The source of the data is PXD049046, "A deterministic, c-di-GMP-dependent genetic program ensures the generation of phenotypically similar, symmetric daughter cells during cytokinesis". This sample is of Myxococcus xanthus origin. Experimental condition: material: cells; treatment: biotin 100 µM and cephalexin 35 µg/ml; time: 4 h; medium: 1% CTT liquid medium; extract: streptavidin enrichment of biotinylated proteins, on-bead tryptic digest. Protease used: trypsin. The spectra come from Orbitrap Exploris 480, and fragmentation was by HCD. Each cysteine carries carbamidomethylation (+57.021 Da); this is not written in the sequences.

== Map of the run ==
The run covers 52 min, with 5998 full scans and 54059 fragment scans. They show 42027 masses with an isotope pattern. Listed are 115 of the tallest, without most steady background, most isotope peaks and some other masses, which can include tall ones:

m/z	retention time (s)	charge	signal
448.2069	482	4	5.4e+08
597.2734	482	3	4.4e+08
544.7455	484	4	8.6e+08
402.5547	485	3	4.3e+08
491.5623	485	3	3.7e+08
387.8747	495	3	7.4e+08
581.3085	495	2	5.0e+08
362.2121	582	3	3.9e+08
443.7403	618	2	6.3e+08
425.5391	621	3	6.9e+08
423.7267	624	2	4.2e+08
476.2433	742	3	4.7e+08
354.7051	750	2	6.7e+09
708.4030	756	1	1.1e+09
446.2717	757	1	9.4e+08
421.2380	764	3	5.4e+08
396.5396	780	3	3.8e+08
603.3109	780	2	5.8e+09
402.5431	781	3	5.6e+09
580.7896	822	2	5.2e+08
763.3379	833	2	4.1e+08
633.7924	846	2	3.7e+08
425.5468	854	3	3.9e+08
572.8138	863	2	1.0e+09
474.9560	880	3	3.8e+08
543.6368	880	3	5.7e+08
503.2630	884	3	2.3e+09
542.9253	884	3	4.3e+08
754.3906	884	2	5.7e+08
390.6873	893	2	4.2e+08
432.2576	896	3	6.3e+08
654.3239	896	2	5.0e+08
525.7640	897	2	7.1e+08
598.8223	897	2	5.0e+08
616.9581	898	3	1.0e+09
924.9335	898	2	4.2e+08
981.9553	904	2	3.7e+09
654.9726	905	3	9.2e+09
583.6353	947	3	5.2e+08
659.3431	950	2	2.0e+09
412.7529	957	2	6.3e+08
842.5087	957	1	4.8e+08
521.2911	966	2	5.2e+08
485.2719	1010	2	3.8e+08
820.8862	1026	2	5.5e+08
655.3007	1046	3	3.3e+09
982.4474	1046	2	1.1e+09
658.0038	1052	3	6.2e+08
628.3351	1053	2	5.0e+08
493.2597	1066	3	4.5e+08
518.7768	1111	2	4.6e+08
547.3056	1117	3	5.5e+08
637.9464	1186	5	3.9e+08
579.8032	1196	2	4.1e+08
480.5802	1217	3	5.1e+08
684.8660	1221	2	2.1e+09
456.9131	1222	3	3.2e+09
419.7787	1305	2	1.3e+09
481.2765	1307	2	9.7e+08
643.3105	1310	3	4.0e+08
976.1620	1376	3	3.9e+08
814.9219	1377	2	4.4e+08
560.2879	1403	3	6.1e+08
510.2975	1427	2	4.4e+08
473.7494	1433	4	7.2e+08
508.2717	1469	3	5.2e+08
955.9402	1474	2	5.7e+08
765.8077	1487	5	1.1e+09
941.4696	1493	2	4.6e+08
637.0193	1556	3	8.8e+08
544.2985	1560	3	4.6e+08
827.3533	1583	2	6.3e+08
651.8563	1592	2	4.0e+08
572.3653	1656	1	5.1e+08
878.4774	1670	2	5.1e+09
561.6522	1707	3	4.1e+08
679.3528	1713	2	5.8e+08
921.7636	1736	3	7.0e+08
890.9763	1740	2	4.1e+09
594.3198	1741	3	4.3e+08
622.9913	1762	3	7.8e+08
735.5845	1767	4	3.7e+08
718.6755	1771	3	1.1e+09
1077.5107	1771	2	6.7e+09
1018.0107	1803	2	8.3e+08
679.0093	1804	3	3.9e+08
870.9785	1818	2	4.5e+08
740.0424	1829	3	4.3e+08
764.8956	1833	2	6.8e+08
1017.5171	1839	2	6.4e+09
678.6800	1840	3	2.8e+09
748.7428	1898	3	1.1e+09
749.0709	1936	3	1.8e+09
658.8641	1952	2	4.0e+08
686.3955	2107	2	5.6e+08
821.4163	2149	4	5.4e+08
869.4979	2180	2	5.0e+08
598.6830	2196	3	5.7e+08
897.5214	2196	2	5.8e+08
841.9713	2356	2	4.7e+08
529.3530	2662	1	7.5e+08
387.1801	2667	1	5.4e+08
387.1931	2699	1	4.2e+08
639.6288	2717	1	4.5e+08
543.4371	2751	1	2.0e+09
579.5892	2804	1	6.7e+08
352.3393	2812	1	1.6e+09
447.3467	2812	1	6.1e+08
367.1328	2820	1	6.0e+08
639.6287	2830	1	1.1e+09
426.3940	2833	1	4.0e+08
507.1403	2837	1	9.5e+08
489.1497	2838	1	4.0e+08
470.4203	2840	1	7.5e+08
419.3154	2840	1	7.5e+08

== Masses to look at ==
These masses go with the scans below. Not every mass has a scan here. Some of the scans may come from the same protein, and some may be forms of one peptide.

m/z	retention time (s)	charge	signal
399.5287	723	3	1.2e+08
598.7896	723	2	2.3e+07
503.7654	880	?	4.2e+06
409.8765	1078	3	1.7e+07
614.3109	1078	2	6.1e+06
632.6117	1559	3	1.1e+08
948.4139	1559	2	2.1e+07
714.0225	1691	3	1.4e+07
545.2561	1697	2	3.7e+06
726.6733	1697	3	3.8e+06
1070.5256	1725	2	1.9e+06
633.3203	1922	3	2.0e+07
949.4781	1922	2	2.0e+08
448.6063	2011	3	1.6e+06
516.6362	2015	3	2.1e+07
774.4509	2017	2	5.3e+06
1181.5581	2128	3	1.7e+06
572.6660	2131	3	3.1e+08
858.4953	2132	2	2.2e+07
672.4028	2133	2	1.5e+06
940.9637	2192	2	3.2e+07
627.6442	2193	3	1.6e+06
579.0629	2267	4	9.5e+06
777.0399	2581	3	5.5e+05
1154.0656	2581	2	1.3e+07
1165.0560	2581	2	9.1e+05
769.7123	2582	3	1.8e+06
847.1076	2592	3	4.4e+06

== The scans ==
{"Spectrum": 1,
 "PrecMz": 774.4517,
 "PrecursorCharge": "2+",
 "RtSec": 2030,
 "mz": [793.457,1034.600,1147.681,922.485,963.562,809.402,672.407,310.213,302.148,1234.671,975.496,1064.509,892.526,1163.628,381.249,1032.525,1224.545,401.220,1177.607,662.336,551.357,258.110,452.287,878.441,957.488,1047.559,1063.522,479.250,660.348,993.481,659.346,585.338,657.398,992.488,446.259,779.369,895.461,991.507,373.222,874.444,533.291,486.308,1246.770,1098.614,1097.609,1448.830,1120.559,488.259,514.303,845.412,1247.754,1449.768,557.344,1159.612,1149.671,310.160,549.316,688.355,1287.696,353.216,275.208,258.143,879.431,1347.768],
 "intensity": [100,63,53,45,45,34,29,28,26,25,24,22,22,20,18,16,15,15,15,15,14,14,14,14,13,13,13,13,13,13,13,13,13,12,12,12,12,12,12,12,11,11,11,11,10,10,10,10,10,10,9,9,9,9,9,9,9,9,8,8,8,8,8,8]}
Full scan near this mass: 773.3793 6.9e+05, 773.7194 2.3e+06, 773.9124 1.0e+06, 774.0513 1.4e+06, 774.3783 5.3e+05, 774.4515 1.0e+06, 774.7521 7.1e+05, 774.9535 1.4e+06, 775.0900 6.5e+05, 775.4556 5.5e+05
Peptide: GFPVLAAVPHIIEGK
Confidence: 99%
Protein: NADH-quinone oxidoreductase subunit D (nuoD, Q1D8S7)
Ion assignments: 302.15 = b3, 310.21 = PVL internal, 373.22 = a4, 381.25 = PVLA internal, 401.22 = b4, 446.26 = y4, 452.29 = PVLAA internal, 486.31 = a5, 514.30 = b5, 551.36 = PVLAAV internal, 557.34 = a6, 585.34 = b6, 672.41 = y13²⁺, 793.46 = y7, 892.53 = y8, 963.56 = y9, 1034.60 = y10, 1147.68 = y11

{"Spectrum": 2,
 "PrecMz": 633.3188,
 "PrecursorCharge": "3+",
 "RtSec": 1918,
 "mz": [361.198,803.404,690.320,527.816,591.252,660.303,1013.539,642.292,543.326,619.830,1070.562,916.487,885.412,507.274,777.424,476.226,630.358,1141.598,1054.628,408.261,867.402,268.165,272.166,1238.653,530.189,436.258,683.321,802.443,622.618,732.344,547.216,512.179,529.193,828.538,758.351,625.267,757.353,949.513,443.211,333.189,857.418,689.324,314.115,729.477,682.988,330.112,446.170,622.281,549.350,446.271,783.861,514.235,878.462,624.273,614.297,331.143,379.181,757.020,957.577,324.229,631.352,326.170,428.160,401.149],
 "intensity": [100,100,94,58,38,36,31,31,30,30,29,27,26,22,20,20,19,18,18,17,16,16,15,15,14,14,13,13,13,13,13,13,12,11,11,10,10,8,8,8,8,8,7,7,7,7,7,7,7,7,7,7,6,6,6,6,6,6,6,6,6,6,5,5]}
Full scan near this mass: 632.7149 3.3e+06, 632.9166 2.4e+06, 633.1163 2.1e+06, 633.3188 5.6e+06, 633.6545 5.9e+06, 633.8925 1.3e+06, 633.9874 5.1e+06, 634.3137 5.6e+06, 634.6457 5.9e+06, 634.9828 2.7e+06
Peptide: QAMDTIPAGPIIVDDWR
Confidence: 99%
Protein: NADH-quinone oxidoreductase subunit D (nuoD, Q1D8S7)
Ion assignments: 268.17 = GPI internal, 314.12 = b3-NH3, 324.23 = PII internal, 331.14 = b3, 361.20 = y2, 428.16 = b4-H2O, 436.26 = PAGPI internal, 443.21 = IVDD internal, 446.17 = b4, 476.23 = y3, 507.27 = y8²⁺, 530.19 = b5-NH3, 547.22 = b5, 591.25 = y4, 619.83 = y11²⁺, 642.29 = b6-H2O, 660.30 = b6, 690.32 = y5, 757.35 = b7, 803.40 = y6, 857.42 = a9, 867.40 = b9-H2O, 885.41 = b9, 916.49 = y7, 1013.54 = y8, 1070.56 = y9, 1141.60 = y10, 1238.65 = y11
Further peaks fit a co-eluting peptide: HVTGEAHPPDYPHQPSNISFGIFSPLTGR, charge 5, m/z 632.51; its peaks: 333.19 = y3, 446.27 = y4, 543.33 = y5, 630.36 = y6, 732.34 = b7, 777.42 = y7

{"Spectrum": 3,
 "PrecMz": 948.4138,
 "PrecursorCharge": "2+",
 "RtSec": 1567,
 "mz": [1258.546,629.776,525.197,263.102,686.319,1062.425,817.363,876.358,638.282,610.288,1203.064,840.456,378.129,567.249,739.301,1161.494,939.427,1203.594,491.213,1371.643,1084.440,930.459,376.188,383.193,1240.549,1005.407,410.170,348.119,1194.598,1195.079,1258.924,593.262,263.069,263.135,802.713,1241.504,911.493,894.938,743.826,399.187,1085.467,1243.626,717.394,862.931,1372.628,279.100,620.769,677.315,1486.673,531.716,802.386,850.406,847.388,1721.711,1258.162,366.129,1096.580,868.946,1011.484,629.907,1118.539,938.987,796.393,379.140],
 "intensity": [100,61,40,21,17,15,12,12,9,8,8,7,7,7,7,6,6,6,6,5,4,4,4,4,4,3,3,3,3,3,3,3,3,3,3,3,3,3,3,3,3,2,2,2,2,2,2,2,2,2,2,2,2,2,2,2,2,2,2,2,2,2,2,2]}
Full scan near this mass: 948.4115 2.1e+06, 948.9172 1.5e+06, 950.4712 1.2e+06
Peptide: FDFDIPVGEHGDNYDR
Confidence: 99%
Protein: NADH-quinone oxidoreductase subunit D (nuoD, Q1D8S7)
Ion assignments: 263.10 = b2, 279.10 = YD internal, 376.19 = FDI internal, 378.13 = DFD internal, 383.19 = PVGE internal, 410.17 = b3, 491.21 = DFDI internal, 525.20 = b4, 531.72 = y9²⁺, 567.25 = y4, 610.29 = a5, 620.77 = y11-H2O²⁺, 629.78 = y11²⁺, 638.28 = b5, 677.32 = y12-H2O²⁺, 686.32 = y12²⁺, 739.30 = y6, 743.83 = y13²⁺, 817.36 = y14²⁺, 876.36 = y7, 1005.41 = y8, 1062.43 = y9, 1161.49 = y10, 1258.55 = y11, 1371.64 = y12, 1721.71 = b15

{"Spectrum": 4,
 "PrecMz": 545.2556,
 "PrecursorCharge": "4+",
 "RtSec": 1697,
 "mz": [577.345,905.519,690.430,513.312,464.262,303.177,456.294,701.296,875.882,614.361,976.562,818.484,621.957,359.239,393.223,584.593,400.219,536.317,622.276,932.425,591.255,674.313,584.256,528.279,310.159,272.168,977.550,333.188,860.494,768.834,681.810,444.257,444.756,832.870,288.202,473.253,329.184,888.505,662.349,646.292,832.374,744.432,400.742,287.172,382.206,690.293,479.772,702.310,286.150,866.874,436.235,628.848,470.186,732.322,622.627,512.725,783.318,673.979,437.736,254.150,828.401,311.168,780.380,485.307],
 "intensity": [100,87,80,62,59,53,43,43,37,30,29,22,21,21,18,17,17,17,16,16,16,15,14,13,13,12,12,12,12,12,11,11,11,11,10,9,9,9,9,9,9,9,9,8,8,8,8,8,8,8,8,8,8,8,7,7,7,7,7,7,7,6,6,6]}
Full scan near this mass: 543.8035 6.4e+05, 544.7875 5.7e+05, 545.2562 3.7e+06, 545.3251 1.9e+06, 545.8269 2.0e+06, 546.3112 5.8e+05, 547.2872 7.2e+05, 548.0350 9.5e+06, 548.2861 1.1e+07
Peptide: GTGVISAEDAIEYGYTGPALR + a calcium ion in place of two protons (+37.947 Da) (site open)
Confidence: 40%
Protein: NADH-quinone oxidoreductase subunit D (nuoD, Q1D8S7), if the peptide is right
Ion assignments: 288.20 = y2, 359.24 = y3, 456.29 = y4, 513.31 = y5, 614.36 = y6, 732.32 = y13²⁺, 832.37 = y15²⁺, 832.87 = y15²⁺ M+1, 866.87 = y16-H2O²⁺, 875.88 = y16²⁺, 932.43 = y17²⁺

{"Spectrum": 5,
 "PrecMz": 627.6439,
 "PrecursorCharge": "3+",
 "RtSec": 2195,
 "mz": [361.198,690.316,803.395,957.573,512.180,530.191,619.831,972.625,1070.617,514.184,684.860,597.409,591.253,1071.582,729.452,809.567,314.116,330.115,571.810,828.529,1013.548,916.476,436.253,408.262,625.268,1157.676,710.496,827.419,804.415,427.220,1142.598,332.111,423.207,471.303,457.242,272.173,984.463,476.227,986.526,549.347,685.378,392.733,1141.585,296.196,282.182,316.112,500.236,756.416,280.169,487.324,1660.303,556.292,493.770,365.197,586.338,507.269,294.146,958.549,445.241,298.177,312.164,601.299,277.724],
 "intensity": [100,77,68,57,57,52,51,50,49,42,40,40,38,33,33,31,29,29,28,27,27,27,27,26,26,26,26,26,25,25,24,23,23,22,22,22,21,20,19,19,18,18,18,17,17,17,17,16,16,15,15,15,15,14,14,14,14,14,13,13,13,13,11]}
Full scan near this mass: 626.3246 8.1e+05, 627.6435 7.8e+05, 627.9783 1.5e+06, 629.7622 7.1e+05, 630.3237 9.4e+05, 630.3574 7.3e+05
Compared with scan 2, this peptide measures about 17.02 Da lighter. Shared peaks include scan 2's y4, y5, y6, y7, y8, y8²⁺, y10 and y11²⁺. Shifted by that mass: scan 2's b3 to 314.12, b5 to 530.19.
Peptide: (-17.03)-QAMDTIPAGPIIVDDWR
Confidence: 99%
Protein: NADH-quinone oxidoreductase subunit D (nuoD, Q1D8S7)
Ion assignments: 282.18 = IPA internal, 314.12 = b3, 361.20 = y2, 427.22 = DTIP internal, 436.25 = PAGPI internal, 476.23 = y3, 507.27 = y8²⁺, 512.18 = b5-H2O, 530.19 = b5, 591.25 = y4, 619.83 = y11²⁺, 625.27 = b6-H2O, 690.32 = y5, 803.40 = y6, 916.48 = y7, 1013.55 = y8, 1141.59 = y10, 1142.60 = y10 M+1

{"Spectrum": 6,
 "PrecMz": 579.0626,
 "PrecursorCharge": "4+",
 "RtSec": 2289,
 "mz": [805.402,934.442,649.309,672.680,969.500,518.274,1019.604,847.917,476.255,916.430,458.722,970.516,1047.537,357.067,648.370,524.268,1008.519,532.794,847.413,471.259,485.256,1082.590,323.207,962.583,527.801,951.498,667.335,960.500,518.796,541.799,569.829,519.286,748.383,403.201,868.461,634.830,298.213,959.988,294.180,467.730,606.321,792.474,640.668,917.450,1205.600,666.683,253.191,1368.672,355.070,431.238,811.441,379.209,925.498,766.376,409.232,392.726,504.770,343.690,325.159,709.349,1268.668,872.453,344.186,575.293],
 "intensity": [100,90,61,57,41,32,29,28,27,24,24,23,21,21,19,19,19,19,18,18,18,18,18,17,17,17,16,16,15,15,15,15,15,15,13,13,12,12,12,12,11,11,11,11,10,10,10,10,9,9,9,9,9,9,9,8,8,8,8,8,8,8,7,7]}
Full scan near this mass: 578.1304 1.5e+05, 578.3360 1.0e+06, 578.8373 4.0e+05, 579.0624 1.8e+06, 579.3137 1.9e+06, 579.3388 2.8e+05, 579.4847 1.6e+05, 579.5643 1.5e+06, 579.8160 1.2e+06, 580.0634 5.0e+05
Peptide: IALPPKPEVYGTIEGVMSHFK
Confidence: 99%
Protein: NADH-quinone oxidoreductase subunit D (nuoD, Q1D8S7)
Ion assignments: 294.18 = y2, 298.21 = b3, 323.21 = PPK internal, 325.16 = y5²⁺, 403.20 = y7²⁺, 431.24 = y3, 458.72 = y8-H2O²⁺, 467.73 = y8²⁺, 518.27 = y4, 524.27 = y9²⁺, 648.37 = PPKPEV internal, 649.31 = y5, 672.68 = y18³⁺, 748.38 = y6, 805.40 = y7, 847.41 = y15²⁺, 847.92 = y15²⁺ M+1, 916.43 = y8-H2O, 934.44 = y8, 959.99 = y17²⁺, 1008.52 = y18²⁺, 1047.54 = y9, 1205.60 = y11, 1368.67 = y12

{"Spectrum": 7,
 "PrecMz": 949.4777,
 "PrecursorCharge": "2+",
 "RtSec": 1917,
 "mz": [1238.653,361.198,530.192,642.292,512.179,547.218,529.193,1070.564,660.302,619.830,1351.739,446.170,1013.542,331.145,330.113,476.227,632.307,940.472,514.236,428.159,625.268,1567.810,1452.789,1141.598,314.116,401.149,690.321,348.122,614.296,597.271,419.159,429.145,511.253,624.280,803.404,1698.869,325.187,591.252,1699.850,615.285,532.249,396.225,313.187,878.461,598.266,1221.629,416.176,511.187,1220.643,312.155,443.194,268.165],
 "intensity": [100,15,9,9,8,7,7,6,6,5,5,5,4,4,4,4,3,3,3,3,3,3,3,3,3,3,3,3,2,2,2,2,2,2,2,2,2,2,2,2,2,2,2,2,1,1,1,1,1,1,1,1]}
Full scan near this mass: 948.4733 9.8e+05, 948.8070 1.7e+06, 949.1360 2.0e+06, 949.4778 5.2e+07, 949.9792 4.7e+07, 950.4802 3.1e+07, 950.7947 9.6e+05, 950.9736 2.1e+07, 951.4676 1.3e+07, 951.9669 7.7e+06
Same neutral mass as scan 2, at another charge and at about the same time. The peaks in common include scan 2's y4, y5, y6, y8, y9, y10, y11 and y11²⁺.
Peptide: QAMDTIPAGPIIVDDWR
Confidence: 99%
Protein: NADH-quinone oxidoreductase subunit D (nuoD, Q1D8S7)
Ion assignments: 268.17 = GPI internal, 314.12 = b3-NH3, 330.11 = MDT-H2O internal, 331.15 = b3, 348.12 = MDT internal, 361.20 = y2, 419.16 = AMDT internal, 428.16 = b4-H2O, 429.15 = b4-NH3, 446.17 = b4, 476.23 = y3, 530.19 = b5-NH3, 547.22 = b5, 591.25 = y4, 619.83 = y11²⁺, 632.31 = a6, 642.29 = b6-H2O, 660.30 = b6, 690.32 = y5, 803.40 = y6, 940.47 = prec-H2O²⁺, 1013.54 = y8, 1070.56 = y9, 1141.60 = y10, 1220.64 = y11-H2O, 1221.63 = y11-NH3, 1238.65 = y11, 1351.74 = y12, 1452.79 = y13, 1567.81 = y14

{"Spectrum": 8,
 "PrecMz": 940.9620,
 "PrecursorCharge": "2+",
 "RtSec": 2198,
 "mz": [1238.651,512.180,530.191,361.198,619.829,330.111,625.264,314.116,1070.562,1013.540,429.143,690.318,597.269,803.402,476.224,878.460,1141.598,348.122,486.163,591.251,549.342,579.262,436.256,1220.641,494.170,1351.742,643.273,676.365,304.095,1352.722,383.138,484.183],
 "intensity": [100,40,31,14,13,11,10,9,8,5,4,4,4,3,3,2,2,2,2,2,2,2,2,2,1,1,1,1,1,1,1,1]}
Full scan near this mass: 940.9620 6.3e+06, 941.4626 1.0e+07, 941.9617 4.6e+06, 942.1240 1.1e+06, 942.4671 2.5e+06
Same neutral mass as scan 5, in a different charge state and at about the same time. Recurring here: scan 5's y2, y3, y4, y5, y6, y8, y10 and y11²⁺.
Peptide: (-17.03)-QAMDTIPAGPIIVDDWR
Confidence: 99%
Protein: NADH-quinone oxidoreductase subunit D (nuoD, Q1D8S7)
Ion assignments: 314.12 = b3, 330.11 = MDT-H2O internal, 348.12 = MDT internal, 361.20 = y2, 429.14 = b4, 436.26 = PAGPI internal, 476.22 = y3, 512.18 = b5-H2O, 530.19 = b5, 549.34 = PAGPII internal, 591.25 = y4, 619.83 = y11²⁺, 625.26 = b6-H2O, 643.27 = b6, 676.37 = y12²⁺, 690.32 = y5, 803.40 = y6, 1013.54 = y8, 1070.56 = y9, 1141.60 = y10, 1220.64 = y11-H2O, 1238.65 = y11, 1351.74 = y12

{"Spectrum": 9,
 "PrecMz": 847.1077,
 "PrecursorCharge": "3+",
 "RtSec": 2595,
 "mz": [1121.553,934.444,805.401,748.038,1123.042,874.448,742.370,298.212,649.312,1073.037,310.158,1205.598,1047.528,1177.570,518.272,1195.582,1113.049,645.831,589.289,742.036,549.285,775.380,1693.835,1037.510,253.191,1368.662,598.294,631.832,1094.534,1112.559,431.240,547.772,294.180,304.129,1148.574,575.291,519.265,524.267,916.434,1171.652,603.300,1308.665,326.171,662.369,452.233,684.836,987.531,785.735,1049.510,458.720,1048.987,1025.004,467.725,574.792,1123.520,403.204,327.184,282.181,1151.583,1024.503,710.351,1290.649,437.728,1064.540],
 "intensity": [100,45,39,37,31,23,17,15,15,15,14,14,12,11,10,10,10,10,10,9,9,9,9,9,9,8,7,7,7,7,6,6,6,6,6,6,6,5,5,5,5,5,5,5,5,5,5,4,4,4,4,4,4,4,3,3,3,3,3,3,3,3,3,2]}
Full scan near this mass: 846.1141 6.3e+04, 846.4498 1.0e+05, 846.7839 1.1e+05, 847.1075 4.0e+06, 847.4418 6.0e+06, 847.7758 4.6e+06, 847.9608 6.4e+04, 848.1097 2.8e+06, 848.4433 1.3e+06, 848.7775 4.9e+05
Compared with scan 6, the neutral mass is about 226.08 Da heavier. The peaks in common include scan 6's y7, y7²⁺, y8, y8²⁺, y9, y9²⁺, y11 and y12. Shifted by that mass, divided by the ion's charge: that scan's y17²⁺ to 1073.04, y18²⁺ to 1121.55, y18³⁺ to 748.04.
Peptide: IALPPK(+226.08)PEVYGTIEGVMSHFK
Confidence: 90%
Protein: NADH-quinone oxidoreductase subunit D (nuoD, Q1D8S7)
Ion assignments: 282.18 = ALP internal, 294.18 = y2, 298.21 = b3, 326.17 = PEV internal, 403.20 = y7²⁺, 431.24 = y3, 452.23 = PK(+226.08) internal, 458.72 = y8-H2O²⁺, 467.73 = y8²⁺, 518.27 = y4, 524.27 = y9²⁺, 549.29 = PPK(+226.08) internal, 574.79 = y10²⁺, 603.30 = y11²⁺, 649.31 = y5, 662.37 = LPPK(+226.08) internal, 684.84 = y12²⁺, 748.04 = y18³⁺, 775.38 = PPK(+226.08)PE internal, 785.74 = y19³⁺, 805.40 = y7, 874.45 = PPK(+226.08)PEV internal, 916.43 = y8-H2O, 934.44 = y8, 1024.50 = y16²⁺, 1025.00 = y16²⁺ M+1, 1047.53 = y9, 1073.04 = y17²⁺, 1112.56 = y18-H2O²⁺, 1113.05 = y18-NH3²⁺, 1121.55 = y18²⁺, 1148.57 = y10, 1171.65 = b9, 1205.60 = y11, 1368.66 = y12, 1693.84 = y15

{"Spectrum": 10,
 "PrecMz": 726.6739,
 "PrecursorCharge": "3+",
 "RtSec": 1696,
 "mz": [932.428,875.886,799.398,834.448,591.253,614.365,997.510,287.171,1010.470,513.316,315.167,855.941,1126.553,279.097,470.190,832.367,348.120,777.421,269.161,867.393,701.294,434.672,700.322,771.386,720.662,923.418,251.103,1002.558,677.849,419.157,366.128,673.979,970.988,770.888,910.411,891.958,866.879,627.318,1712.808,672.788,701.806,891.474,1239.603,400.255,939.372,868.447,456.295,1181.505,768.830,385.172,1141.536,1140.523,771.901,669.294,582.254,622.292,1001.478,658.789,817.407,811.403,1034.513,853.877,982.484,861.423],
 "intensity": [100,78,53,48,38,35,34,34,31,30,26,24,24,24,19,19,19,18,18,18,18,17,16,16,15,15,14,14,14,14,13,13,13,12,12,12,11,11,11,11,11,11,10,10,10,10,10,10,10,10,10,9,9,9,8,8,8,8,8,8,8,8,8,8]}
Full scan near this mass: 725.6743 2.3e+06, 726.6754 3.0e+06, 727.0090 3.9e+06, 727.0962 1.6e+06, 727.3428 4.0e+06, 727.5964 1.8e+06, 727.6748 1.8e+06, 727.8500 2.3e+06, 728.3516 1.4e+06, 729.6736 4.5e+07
Peptide: GTGVISAEDAIEYGYTGPALR + a potassium ion in place of a proton (+37.956 Da) (site open)
Confidence: 90%
Protein: NADH-quinone oxidoreductase subunit D (nuoD, Q1D8S7)
Ion assignments: 287.17 = a4, 315.17 = b4, 456.30 = y4, 513.32 = y5, 614.37 = y6, 720.66 = prec-H2O³⁺, 777.42 = y7, 817.41 = y8-NH3, 832.37 = y15²⁺, 834.45 = y8, 866.88 = y16-H2O²⁺, 875.89 = y16²⁺, 923.42 = y17-H2O²⁺, 932.43 = y17²⁺, 939.37 = b10, 997.51 = y9, 1001.48 = y19-H2O²⁺, 1010.47 = y19²⁺, 1126.55 = y10, 1181.51 = b12

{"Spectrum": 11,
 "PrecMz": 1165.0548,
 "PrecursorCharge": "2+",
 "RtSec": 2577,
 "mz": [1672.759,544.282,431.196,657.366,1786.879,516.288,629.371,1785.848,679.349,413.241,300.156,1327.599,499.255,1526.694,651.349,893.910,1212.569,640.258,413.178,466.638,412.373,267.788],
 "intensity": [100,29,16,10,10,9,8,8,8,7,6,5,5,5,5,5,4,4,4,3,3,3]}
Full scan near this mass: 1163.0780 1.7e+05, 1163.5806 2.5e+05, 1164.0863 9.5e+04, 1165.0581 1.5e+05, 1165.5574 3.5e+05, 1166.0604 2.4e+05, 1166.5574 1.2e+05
Peptide: MLADLIPTFDTINMIGGEVEQ and a sodium ion in place of a proton (+21.982 Da), position not fixed by the fragments
Confidence: 40%
Protein: NADH-quinone oxidoreductase subunit D (nuoD, Q1D8S7), if the peptide is right
Ion assignments: 300.16 = LAD internal, 413.24 = LADL internal, 431.20 = b4, 516.29 = a5, 544.28 = b5, 629.37 = a6, 640.26 = y6, 657.37 = b6, 1212.57 = y11, 1327.60 = y12, 1672.76 = y15, 1785.85 = y16, 1786.88 = b17-NH3

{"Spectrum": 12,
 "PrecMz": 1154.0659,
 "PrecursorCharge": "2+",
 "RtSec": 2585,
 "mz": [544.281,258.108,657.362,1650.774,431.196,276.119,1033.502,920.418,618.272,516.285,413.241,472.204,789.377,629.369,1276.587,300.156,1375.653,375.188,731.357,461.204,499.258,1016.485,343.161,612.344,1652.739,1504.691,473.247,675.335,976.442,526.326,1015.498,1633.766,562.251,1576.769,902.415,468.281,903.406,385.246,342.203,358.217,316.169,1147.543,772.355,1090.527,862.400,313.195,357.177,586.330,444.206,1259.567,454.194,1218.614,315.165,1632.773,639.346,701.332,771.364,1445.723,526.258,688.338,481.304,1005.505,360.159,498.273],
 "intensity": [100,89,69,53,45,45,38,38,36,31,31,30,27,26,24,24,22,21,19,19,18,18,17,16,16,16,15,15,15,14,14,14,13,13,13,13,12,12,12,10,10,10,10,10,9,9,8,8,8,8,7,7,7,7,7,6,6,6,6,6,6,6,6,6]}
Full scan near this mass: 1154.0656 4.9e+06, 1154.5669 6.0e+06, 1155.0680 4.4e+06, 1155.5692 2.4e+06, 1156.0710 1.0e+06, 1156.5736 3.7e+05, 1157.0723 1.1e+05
Peptide: MLADLIPTFDTINMIGGEVEQ
Confidence: 99%
Protein: NADH-quinone oxidoreductase subunit D (nuoD, Q1D8S7)
Ion assignments: 258.11 = y2-H2O, 276.12 = y2, 300.16 = LAD internal, 316.17 = b3, 342.20 = DLI internal, 343.16 = GGEV internal, 357.18 = y3-H2O, 375.19 = y3, 413.24 = LADL internal, 431.20 = b4, 444.21 = DTIN internal, 461.20 = PTFD internal, 516.29 = a5, 544.28 = b5, 562.25 = PTFDT internal, 618.27 = y6, 629.37 = a6, 639.35 = b6-H2O, 657.36 = b6, 675.34 = PTFDTI internal, 731.36 = y7, 862.40 = y8, 976.44 = y9, 1218.61 = b11, 1445.72 = b13, 1576.77 = b14, 1632.77 = y15-H2O, 1633.77 = y15-NH3, 1650.77 = y15

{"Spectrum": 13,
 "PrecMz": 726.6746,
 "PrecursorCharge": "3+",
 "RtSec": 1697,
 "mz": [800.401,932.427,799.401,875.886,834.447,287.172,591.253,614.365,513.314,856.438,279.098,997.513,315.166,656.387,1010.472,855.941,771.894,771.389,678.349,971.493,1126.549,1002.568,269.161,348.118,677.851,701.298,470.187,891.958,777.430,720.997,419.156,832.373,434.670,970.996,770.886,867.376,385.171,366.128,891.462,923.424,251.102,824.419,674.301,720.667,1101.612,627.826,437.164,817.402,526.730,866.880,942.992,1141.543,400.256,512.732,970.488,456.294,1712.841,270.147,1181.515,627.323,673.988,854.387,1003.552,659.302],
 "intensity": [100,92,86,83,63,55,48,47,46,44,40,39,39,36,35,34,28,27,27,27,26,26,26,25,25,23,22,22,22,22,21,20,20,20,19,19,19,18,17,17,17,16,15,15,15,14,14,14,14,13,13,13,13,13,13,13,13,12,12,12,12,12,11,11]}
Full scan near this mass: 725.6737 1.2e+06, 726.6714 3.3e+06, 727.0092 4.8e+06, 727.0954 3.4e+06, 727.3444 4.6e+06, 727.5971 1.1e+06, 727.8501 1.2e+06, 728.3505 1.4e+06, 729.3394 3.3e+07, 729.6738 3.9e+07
Same precursor as scan 10 and at about the same time. A modification may sit on another residue here, which would move the fragments between the two sites. Recurring here: that scan's y7, y8, y9, y10, y15²⁺, y16²⁺, y17²⁺ and y19²⁺.
Peptide: GTGVISAEDAIEYGYTGPALR with a potassium ion in place of a proton (+37.956 Da) (unlocalised)
Confidence: 90%
Protein: NADH-quinone oxidoreductase subunit D (nuoD, Q1D8S7)
Ion assignments: 287.17 = a4, 315.17 = b4, 456.29 = y4, 513.31 = y5, 614.37 = y6, 673.99 = y19³⁺, 720.67 = prec-H2O³⁺, 721.00 = prec-NH3³⁺, 777.43 = y7, 832.37 = y15²⁺, 834.45 = y8, 866.88 = y16-H2O²⁺, 867.38 = y16-NH3²⁺, 875.89 = y16²⁺, 923.42 = y17-H2O²⁺, 932.43 = y17²⁺, 997.51 = y9, 1010.47 = y19²⁺, 1126.55 = y10, 1181.52 = b12

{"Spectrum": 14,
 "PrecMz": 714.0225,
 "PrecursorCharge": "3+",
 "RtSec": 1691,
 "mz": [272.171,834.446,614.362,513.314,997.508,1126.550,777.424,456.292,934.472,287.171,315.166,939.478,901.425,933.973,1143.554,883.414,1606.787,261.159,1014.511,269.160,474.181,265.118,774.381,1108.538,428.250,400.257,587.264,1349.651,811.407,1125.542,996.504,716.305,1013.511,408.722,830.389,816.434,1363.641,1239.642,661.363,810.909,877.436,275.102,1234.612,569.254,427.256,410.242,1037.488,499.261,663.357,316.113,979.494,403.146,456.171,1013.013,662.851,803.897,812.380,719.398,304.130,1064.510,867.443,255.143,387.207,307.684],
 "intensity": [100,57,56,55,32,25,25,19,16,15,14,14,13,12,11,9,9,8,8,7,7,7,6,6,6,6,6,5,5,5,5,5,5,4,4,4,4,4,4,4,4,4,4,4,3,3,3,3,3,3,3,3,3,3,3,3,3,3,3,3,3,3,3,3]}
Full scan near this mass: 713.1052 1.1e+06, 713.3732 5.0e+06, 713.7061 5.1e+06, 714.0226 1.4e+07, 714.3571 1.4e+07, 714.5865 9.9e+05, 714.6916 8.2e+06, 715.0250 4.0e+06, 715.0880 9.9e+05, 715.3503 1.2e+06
Relative to scan 10, the neutral mass is about 37.95 Da lighter. Shared peaks include scan 10's b4, y4, y5, y6, y7, y8, y9 and y10. Moved by the same mass: that scan's b10 to 901.43, b12 to 1143.55.
Peptide: GTGVISAEDAIEYGYTGPALR
Confidence: 99%
Protein: NADH-quinone oxidoreductase subunit D (nuoD, Q1D8S7)
Ion assignments: 265.12 = YT internal, 287.17 = a4, 307.68 = y6²⁺, 315.17 = b4, 316.11 = AED internal, 400.26 = a5, 403.15 = SAED internal, 408.72 = y8-H2O²⁺, 410.24 = b5-H2O, 428.25 = b5, 456.29 = y4, 499.26 = y9²⁺, 513.31 = y5, 614.36 = y6, 777.42 = y7, 812.38 = b9-H2O, 816.43 = y8-H2O, 830.39 = b9, 834.45 = y8, 883.41 = b10-H2O, 901.43 = b10, 979.49 = y9-H2O, 996.50 = b11-H2O, 997.51 = y9, 1014.51 = b11, 1108.54 = y10-H2O, 1125.54 = b12-H2O, 1126.55 = y10, 1143.55 = b12, 1239.64 = y11, 1363.64 = b14

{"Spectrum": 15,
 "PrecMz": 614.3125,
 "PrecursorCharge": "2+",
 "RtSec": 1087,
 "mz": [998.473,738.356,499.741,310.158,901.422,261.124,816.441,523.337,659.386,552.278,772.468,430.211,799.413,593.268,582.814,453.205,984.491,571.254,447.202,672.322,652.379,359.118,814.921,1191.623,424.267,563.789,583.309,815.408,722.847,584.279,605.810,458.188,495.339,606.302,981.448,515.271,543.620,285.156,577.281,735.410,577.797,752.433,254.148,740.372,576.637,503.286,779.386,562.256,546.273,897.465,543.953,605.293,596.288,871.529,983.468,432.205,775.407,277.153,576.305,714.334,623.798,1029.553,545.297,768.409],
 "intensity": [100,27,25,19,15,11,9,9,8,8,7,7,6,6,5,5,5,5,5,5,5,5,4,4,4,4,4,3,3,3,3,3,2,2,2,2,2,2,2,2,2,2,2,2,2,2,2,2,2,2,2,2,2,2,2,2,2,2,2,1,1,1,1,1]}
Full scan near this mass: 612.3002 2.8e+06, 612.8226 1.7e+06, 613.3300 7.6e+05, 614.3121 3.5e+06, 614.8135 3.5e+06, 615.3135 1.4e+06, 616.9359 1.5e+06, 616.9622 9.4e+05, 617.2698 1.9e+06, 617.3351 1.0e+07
Peptide: TKPYWVYDR
Confidence: 99%
Protein: NADH-quinone oxidoreductase subunit D (nuoD, Q1D8S7)
Ion assignments: 261.12 = PY internal, 447.20 = PYW internal, 453.21 = y3, 499.74 = y7²⁺, 546.27 = PYWV internal, 552.28 = y4, 563.79 = y8²⁺, 738.36 = y5, 775.41 = b6, 901.42 = y6, 981.45 = y7-NH3, 998.47 = y7

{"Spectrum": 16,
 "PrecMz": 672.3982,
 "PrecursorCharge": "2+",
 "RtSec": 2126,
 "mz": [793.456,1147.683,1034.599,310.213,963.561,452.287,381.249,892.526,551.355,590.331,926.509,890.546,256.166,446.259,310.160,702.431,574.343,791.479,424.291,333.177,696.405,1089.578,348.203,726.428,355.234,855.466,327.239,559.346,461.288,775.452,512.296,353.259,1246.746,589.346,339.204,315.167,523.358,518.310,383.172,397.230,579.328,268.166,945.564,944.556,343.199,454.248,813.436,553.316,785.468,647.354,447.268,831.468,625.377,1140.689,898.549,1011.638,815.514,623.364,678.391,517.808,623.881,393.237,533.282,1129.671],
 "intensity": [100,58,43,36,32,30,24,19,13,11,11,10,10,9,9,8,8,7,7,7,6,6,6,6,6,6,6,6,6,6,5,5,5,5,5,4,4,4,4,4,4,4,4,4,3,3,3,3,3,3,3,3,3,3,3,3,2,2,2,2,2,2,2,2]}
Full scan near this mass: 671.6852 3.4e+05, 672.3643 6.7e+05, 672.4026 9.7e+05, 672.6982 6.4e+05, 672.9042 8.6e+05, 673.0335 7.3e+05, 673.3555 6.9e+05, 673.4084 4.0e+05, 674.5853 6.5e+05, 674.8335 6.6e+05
Relative to scan 1, this peptide measures about 204.11 Da lighter. Shared peaks include that scan's y4, y7, y8, y9, y10 and y11.
Peptide: PVLAAVPHIIEGK
Confidence: 90%
Protein: NADH-quinone oxidoreductase subunit D (nuoD, Q1D8S7)
Ion assignments: 256.17 = LAA internal, 268.17 = AVP internal, 310.21 = b3, 315.17 = y3-H2O, 333.18 = y3, 339.20 = AAVP internal, 348.20 = PHI internal, 355.23 = VLAA internal, 381.25 = b4, 393.24 = b8²⁺, 397.23 = y7²⁺, 424.29 = a5, 446.26 = y4, 447.27 = VPHI internal, 452.29 = b5, 461.29 = PHII internal, 517.81 = y10²⁺, 523.36 = a6, 551.36 = b6, 559.35 = y5, 574.34 = y11²⁺, 590.33 = PHIIE internal, 623.88 = y12²⁺, 647.35 = PHIIEG internal, 678.39 = y6-H2O, 696.41 = y6, 775.45 = y7-H2O, 785.47 = b8, 793.46 = y7, 892.53 = y8, 898.55 = b9, 963.56 = y9, 1011.64 = b10, 1034.60 = y10, 1129.67 = y11-H2O, 1147.68 = y11, 1246.75 = y12

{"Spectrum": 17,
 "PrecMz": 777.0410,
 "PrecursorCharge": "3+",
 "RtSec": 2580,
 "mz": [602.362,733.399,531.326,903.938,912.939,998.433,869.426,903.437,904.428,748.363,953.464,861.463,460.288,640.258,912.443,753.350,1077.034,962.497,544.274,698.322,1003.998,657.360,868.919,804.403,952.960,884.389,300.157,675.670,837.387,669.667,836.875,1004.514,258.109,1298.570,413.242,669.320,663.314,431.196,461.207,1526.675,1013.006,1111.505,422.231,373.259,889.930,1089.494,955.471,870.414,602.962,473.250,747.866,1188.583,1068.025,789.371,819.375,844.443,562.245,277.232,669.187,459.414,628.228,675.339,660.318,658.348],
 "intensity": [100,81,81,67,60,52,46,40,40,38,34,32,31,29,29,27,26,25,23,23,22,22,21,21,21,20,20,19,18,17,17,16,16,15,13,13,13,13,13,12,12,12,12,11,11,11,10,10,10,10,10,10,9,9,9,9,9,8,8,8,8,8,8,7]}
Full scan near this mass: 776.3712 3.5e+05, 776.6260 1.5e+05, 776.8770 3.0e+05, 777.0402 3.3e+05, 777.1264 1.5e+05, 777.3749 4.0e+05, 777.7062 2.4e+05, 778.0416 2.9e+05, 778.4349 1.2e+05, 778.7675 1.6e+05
Peptide: MLADLIPTFDTINMIGGEVEQ + a sodium ion in place of a proton (+21.982 Da) (site open)
Confidence: 40%
Protein: NADH-quinone oxidoreductase subunit D (nuoD, Q1D8S7), if the peptide is right
Ion assignments: 258.11 = y2-H2O, 431.20 = b4, 544.27 = b5, 640.26 = y6, 657.36 = b6, 753.35 = y7, 884.39 = y8, 998.43 = y9, 1111.51 = y10

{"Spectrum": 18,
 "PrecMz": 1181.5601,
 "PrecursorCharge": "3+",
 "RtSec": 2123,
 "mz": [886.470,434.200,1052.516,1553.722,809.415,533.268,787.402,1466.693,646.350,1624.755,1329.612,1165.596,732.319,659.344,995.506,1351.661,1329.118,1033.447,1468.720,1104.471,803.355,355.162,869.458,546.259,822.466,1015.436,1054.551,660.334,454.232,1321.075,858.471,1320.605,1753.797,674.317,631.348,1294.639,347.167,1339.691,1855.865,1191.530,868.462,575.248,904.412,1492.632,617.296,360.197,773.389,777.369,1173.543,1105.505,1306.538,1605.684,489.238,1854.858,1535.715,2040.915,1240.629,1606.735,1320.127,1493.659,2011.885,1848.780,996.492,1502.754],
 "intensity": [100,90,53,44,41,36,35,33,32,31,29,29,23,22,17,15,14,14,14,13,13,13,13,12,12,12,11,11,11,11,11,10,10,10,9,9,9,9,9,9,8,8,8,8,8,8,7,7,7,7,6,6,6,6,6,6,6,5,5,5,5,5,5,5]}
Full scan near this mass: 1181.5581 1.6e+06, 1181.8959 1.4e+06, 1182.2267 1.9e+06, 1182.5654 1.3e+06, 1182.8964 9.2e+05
Peptide: LVM(+15.99)EGIQVPAGEVYDATEASN(+0.98)GELGWYLVSDGR
Confidence: 99%
Protein: NADH-quinone oxidoreductase subunit D (nuoD, Q1D8S7)
Ion assignments: 347.17 = y3, 355.16 = PAGE internal, 360.20 = b3, 434.20 = y4, 454.23 = PAGEV internal, 489.24 = b4, 533.27 = y5, 546.26 = b5, 617.30 = PAGEVY internal, 631.35 = a6, 646.35 = y6, 659.34 = b6, 777.37 = y14²⁺, 787.40 = b7, 809.42 = y7, 858.47 = a8, 868.46 = b8-H2O, 886.47 = b8, 995.51 = y8, 1052.52 = y9, 1054.55 = b10, 1165.60 = y10, 1240.63 = b12, 1294.64 = y11, 1320.61 = y25-NH3²⁺, 1329.12 = y25²⁺, 1329.61 = y25²⁺ M+1, 1339.69 = b13, 1351.66 = y12, 1466.69 = y13, 1502.75 = b14, 1535.72 = y14-H2O, 1553.72 = y14, 1606.74 = y15-H2O, 1624.76 = y15, 1753.80 = y16, 1854.86 = y17, 1855.87 = y17 M+1, 2040.92 = y19

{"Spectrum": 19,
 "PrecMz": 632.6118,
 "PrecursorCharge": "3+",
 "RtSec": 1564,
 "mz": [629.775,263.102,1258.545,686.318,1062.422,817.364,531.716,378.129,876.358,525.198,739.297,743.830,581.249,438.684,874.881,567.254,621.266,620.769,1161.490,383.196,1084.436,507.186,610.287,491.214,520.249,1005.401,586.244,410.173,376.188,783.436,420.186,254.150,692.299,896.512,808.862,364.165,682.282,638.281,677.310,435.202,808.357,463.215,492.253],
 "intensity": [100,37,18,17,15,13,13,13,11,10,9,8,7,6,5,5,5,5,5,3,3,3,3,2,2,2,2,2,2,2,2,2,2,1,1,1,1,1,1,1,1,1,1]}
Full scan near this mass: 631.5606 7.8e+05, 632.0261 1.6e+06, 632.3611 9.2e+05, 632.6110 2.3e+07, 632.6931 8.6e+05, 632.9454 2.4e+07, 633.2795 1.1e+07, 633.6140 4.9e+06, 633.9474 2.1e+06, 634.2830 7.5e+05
The same neutral mass as scan 3, at another charge and at about the same time. The peaks in common include that scan's y9, y9²⁺, y10, y11, y11²⁺, y12²⁺, y13²⁺ and y14²⁺.
Peptide: FDFDIPVGEHGDNYDR
Confidence: 99%
Protein: NADH-quinone oxidoreductase subunit D (nuoD, Q1D8S7)
Ion assignments: 254.15 = PVG internal, 263.10 = b2, 376.19 = FDI internal, 378.13 = DFD internal, 410.17 = b3, 435.20 = y3-H2O, 438.68 = y7²⁺, 491.21 = DFDI internal, 507.19 = b4-H2O, 520.25 = PVGEH internal, 525.20 = b4, 531.72 = y9²⁺, 567.25 = y4, 581.25 = y10²⁺, 610.29 = a5, 620.77 = y11-H2O²⁺, 621.27 = y11-NH3²⁺, 629.78 = y11²⁺, 638.28 = b5, 677.31 = y12-H2O²⁺, 682.28 = y5, 686.32 = y12²⁺, 739.30 = y6, 743.83 = y13²⁺, 808.36 = y14-H2O²⁺, 808.86 = y14-H2O²⁺ M+1, 817.36 = y14²⁺, 874.88 = y15²⁺, 876.36 = y7, 1005.40 = y8, 1062.42 = y9, 1161.49 = y10, 1258.55 = y11

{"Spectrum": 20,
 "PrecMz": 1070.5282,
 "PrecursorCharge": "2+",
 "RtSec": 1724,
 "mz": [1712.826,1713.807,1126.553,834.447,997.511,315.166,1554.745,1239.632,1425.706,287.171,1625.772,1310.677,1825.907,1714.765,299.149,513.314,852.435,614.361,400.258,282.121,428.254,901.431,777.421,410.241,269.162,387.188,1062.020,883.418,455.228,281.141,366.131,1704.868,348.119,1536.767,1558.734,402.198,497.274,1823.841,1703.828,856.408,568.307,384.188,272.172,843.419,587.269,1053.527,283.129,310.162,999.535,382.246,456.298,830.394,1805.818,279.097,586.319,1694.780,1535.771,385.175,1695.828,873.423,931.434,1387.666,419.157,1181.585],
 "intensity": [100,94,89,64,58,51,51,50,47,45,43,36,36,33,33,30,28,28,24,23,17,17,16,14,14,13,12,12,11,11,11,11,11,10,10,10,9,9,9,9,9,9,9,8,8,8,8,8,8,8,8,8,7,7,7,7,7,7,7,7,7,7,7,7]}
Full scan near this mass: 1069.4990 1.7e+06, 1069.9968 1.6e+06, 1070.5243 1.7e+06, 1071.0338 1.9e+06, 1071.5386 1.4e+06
Same neutral mass as scan 14, at another charge. The peaks in common include that scan's y4, y5, y6, y7, y8, y9, y10 and y11.
Peptide: GTGVISAEDAIEYGYTGPALR
Confidence: 99%
Protein: NADH-quinone oxidoreductase subunit D (nuoD, Q1D8S7)
Ion assignments: 287.17 = a4, 315.17 = b4, 400.26 = a5, 410.24 = b5-H2O, 428.25 = b5, 456.30 = y4, 497.27 = b6-H2O, 513.31 = y5, 568.31 = b7-H2O, 586.32 = b7, 614.36 = y6, 777.42 = y7, 830.39 = b9, 834.45 = y8, 883.42 = b10-H2O, 901.43 = b10, 997.51 = y9, 1062.02 = prec-NH3²⁺, 1126.55 = y10, 1239.63 = y11, 1310.68 = y12, 1425.71 = y13, 1554.75 = y14, 1625.77 = y15, 1694.78 = y16-H2O, 1712.83 = y16, 1825.91 = y17

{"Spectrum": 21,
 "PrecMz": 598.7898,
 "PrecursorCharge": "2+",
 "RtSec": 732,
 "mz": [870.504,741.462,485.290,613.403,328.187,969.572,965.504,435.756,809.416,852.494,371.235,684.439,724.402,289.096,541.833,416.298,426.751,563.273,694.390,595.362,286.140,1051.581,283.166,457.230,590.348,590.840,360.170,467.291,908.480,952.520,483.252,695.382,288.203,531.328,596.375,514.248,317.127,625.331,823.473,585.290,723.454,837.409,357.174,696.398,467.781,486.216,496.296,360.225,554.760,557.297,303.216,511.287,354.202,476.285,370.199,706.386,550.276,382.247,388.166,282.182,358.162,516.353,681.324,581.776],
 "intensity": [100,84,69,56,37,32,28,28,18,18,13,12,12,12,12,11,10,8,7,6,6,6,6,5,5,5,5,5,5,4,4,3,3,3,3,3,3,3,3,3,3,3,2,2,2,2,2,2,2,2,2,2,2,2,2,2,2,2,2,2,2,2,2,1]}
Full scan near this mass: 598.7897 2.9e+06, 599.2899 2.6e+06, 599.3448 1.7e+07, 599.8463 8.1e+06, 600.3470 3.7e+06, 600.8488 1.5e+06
Peptide: ACGVDYDIRK
Confidence: 90%
Protein: NADH-quinone oxidoreductase subunit D (nuoD, Q1D8S7)
Ion assignments: 289.10 = b3, 303.22 = y2, 360.17 = a4, 388.17 = b4, 416.30 = y3, 483.25 = y8²⁺, 531.33 = y4, 554.76 = y9-NH3²⁺, 563.27 = y9²⁺, 694.39 = y5, 809.42 = y6, 908.48 = y7, 965.50 = y8

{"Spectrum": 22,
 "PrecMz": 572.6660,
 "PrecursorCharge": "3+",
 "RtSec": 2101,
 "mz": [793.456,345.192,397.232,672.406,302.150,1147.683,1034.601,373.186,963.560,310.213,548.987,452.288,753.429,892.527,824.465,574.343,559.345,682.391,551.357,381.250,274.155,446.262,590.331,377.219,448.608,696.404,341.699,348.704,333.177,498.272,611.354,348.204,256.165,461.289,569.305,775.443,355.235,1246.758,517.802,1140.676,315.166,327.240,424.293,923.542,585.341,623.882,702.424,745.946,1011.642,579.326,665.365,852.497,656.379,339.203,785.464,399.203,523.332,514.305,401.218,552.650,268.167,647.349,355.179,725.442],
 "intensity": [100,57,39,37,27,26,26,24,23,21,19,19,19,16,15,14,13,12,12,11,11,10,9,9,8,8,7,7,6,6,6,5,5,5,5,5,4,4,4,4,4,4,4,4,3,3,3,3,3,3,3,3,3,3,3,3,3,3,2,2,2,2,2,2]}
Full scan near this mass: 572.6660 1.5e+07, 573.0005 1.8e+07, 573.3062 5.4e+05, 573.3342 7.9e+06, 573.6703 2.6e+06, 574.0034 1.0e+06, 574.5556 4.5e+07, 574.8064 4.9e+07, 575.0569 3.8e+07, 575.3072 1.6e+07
Relative to scan 1, the neutral mass is about 168.09 Da heavier. Shared peaks include scan 1's y4, y7, y8, y9, y10, y11 and y13²⁺. Shifted by that mass: that scan's b4 to 569.31 (b6 here), b5 to 682.39 (b7 here), b6 to 753.43 (b8 here).
Peptide: APGFPVLAAVPHIIEGK
Confidence: 98%
Protein: NADH-quinone oxidoreductase subunit D (nuoD, Q1D8S7)
Ion assignments: 256.17 = LAA internal, 268.17 = AVP internal, 302.15 = PGF internal, 310.21 = PVL internal, 315.17 = y3-H2O, 333.18 = y3, 339.20 = AAVP internal, 345.19 = a4, 348.20 = PHI internal, 348.70 = y6²⁺, 355.18 = b4-H2O, 355.24 = VLAA internal, 373.19 = b4, 381.25 = PVLA internal, 397.23 = y7²⁺, 399.20 = PGFP internal, 401.22 = GFPV internal, 446.26 = y4, 452.29 = PVLAA internal, 461.29 = PHII internal, 498.27 = PGFPV internal, 517.80 = y10²⁺, 548.99 = y16³⁺, 551.36 = PVLAAV internal, 559.35 = y5, 569.31 = b6, 574.34 = y11²⁺, 579.33 = b12²⁺, 590.33 = PHIIE internal, 611.35 = PGFPVL internal, 623.88 = y12²⁺, 647.35 = PHIIEG internal, 672.41 = y13²⁺, 682.39 = b7, 696.40 = y6, 745.95 = y14²⁺, 753.43 = b8, 775.44 = y7-H2O, 793.46 = y7, 824.47 = b9, 892.53 = y8, 923.54 = b10, 963.56 = y9, 1034.60 = y10, 1147.68 = y11, 1246.76 = y12

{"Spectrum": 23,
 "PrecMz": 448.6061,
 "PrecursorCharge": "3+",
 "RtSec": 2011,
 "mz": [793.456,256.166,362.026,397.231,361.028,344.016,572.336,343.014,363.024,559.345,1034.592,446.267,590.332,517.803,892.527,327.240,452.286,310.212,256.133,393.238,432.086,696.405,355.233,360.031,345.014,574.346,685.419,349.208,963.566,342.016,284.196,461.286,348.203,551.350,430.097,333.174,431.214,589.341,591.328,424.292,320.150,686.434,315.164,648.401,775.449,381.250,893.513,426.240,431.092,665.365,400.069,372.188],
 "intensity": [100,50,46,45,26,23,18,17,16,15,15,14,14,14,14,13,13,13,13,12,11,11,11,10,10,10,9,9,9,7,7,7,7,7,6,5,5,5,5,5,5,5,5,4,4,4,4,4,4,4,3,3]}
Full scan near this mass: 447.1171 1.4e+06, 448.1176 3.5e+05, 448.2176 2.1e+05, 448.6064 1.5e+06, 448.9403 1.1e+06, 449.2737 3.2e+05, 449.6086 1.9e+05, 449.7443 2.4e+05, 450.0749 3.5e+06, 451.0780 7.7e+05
Same neutral mass as scan 16, in a different charge state, but 2 min earlier. Shared peaks include that scan's y6, y7, y7²⁺, y8, y9, y10, y10²⁺ and y11²⁺.
Peptide: PVLAAVPHIIEGK
Confidence: 99%
Protein: NADH-quinone oxidoreductase subunit D (nuoD, Q1D8S7)
Ion assignments: 256.17 = LAA internal, 284.20 = VLA internal, 310.21 = b3, 315.16 = y3-H2O, 333.17 = y3, 348.20 = PHI internal, 355.23 = VLAA internal, 381.25 = b4, 393.24 = b8²⁺, 397.23 = y7²⁺, 424.29 = a5, 446.27 = y4, 452.29 = b5, 461.29 = PHII internal, 517.80 = y10²⁺, 551.35 = b6, 559.35 = y5, 574.35 = y11²⁺, 590.33 = PHIIE internal, 648.40 = b7, 696.41 = y6, 775.45 = y7-H2O, 793.46 = y7, 892.53 = y8, 963.57 = y9, 1034.59 = y10

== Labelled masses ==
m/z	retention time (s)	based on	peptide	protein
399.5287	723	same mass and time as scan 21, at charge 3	ACGVDYDIRK	nuoD
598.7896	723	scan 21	ACGVDYDIRK	nuoD
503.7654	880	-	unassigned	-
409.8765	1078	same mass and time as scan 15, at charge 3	TKPYWVYDR	nuoD
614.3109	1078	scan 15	TKPYWVYDR	nuoD
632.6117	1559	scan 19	FDFDIPVGEHGDNYDR	nuoD
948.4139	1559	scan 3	FDFDIPVGEHGDNYDR	nuoD
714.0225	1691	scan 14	GTGVISAEDAIEYGYTGPALR	nuoD
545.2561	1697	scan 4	GTGVISAEDAIEYGYTGPALR + a calcium ion in place of two protons (+37.947 Da) (site open) (only a guess)	nuoD, if the peptide is right
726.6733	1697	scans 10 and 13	GTGVISAEDAIEYGYTGPALR with a potassium ion in place of a proton (+37.956 Da); the site is not settled	nuoD
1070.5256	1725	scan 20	GTGVISAEDAIEYGYTGPALR	nuoD
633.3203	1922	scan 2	QAMDTIPAGPIIVDDWR	nuoD
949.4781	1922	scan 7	QAMDTIPAGPIIVDDWR	nuoD
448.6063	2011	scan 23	PVLAAVPHIIEGK	nuoD
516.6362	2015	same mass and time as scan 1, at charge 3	GFPVLAAVPHIIEGK	nuoD
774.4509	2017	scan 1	GFPVLAAVPHIIEGK	nuoD
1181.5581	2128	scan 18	LVM(+15.99)EGIQVPAGEVYDATEASN(+0.98)GELGWYLVSDGR	nuoD
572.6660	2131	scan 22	APGFPVLAAVPHIIEGK	nuoD
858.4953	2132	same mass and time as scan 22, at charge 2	APGFPVLAAVPHIIEGK	nuoD
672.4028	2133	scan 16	PVLAAVPHIIEGK	nuoD
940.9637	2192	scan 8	(-17.03)-QAMDTIPAGPIIVDDWR	nuoD
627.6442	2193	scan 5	(-17.03)-QAMDTIPAGPIIVDDWR	nuoD
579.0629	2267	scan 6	IALPPKPEVYGTIEGVMSHFK	nuoD
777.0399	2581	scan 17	MLADLIPTFDTINMIGGEVEQ + a sodium ion in place of a proton (+21.982 Da) (site open) (only a guess)	nuoD, if the peptide is right
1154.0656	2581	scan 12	MLADLIPTFDTINMIGGEVEQ	nuoD
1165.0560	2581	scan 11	MLADLIPTFDTINMIGGEVEQ plus a sodium ion in place of a proton (+21.982 Da), site not determined (only a guess)	nuoD, if the peptide is right
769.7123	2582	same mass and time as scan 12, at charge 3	MLADLIPTFDTINMIGGEVEQ	nuoD
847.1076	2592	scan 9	IALPPK(+226.08)PEVYGTIEGVMSHFK	nuoD

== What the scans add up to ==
- Scans 1, 2, 3, 5, 6, 7, 8, 9, 10, 12, 13, 14, 15, 16, 18, 19, 20, 21, 22 and 23: 11 peptides of NADH-quinone oxidoreductase subunit D (nuoD, Q1D8S7). These scans cover residues 226-281, 298-368 and 378-415 of its 415 residues. Scans 4, 11 and 17 may belong here too.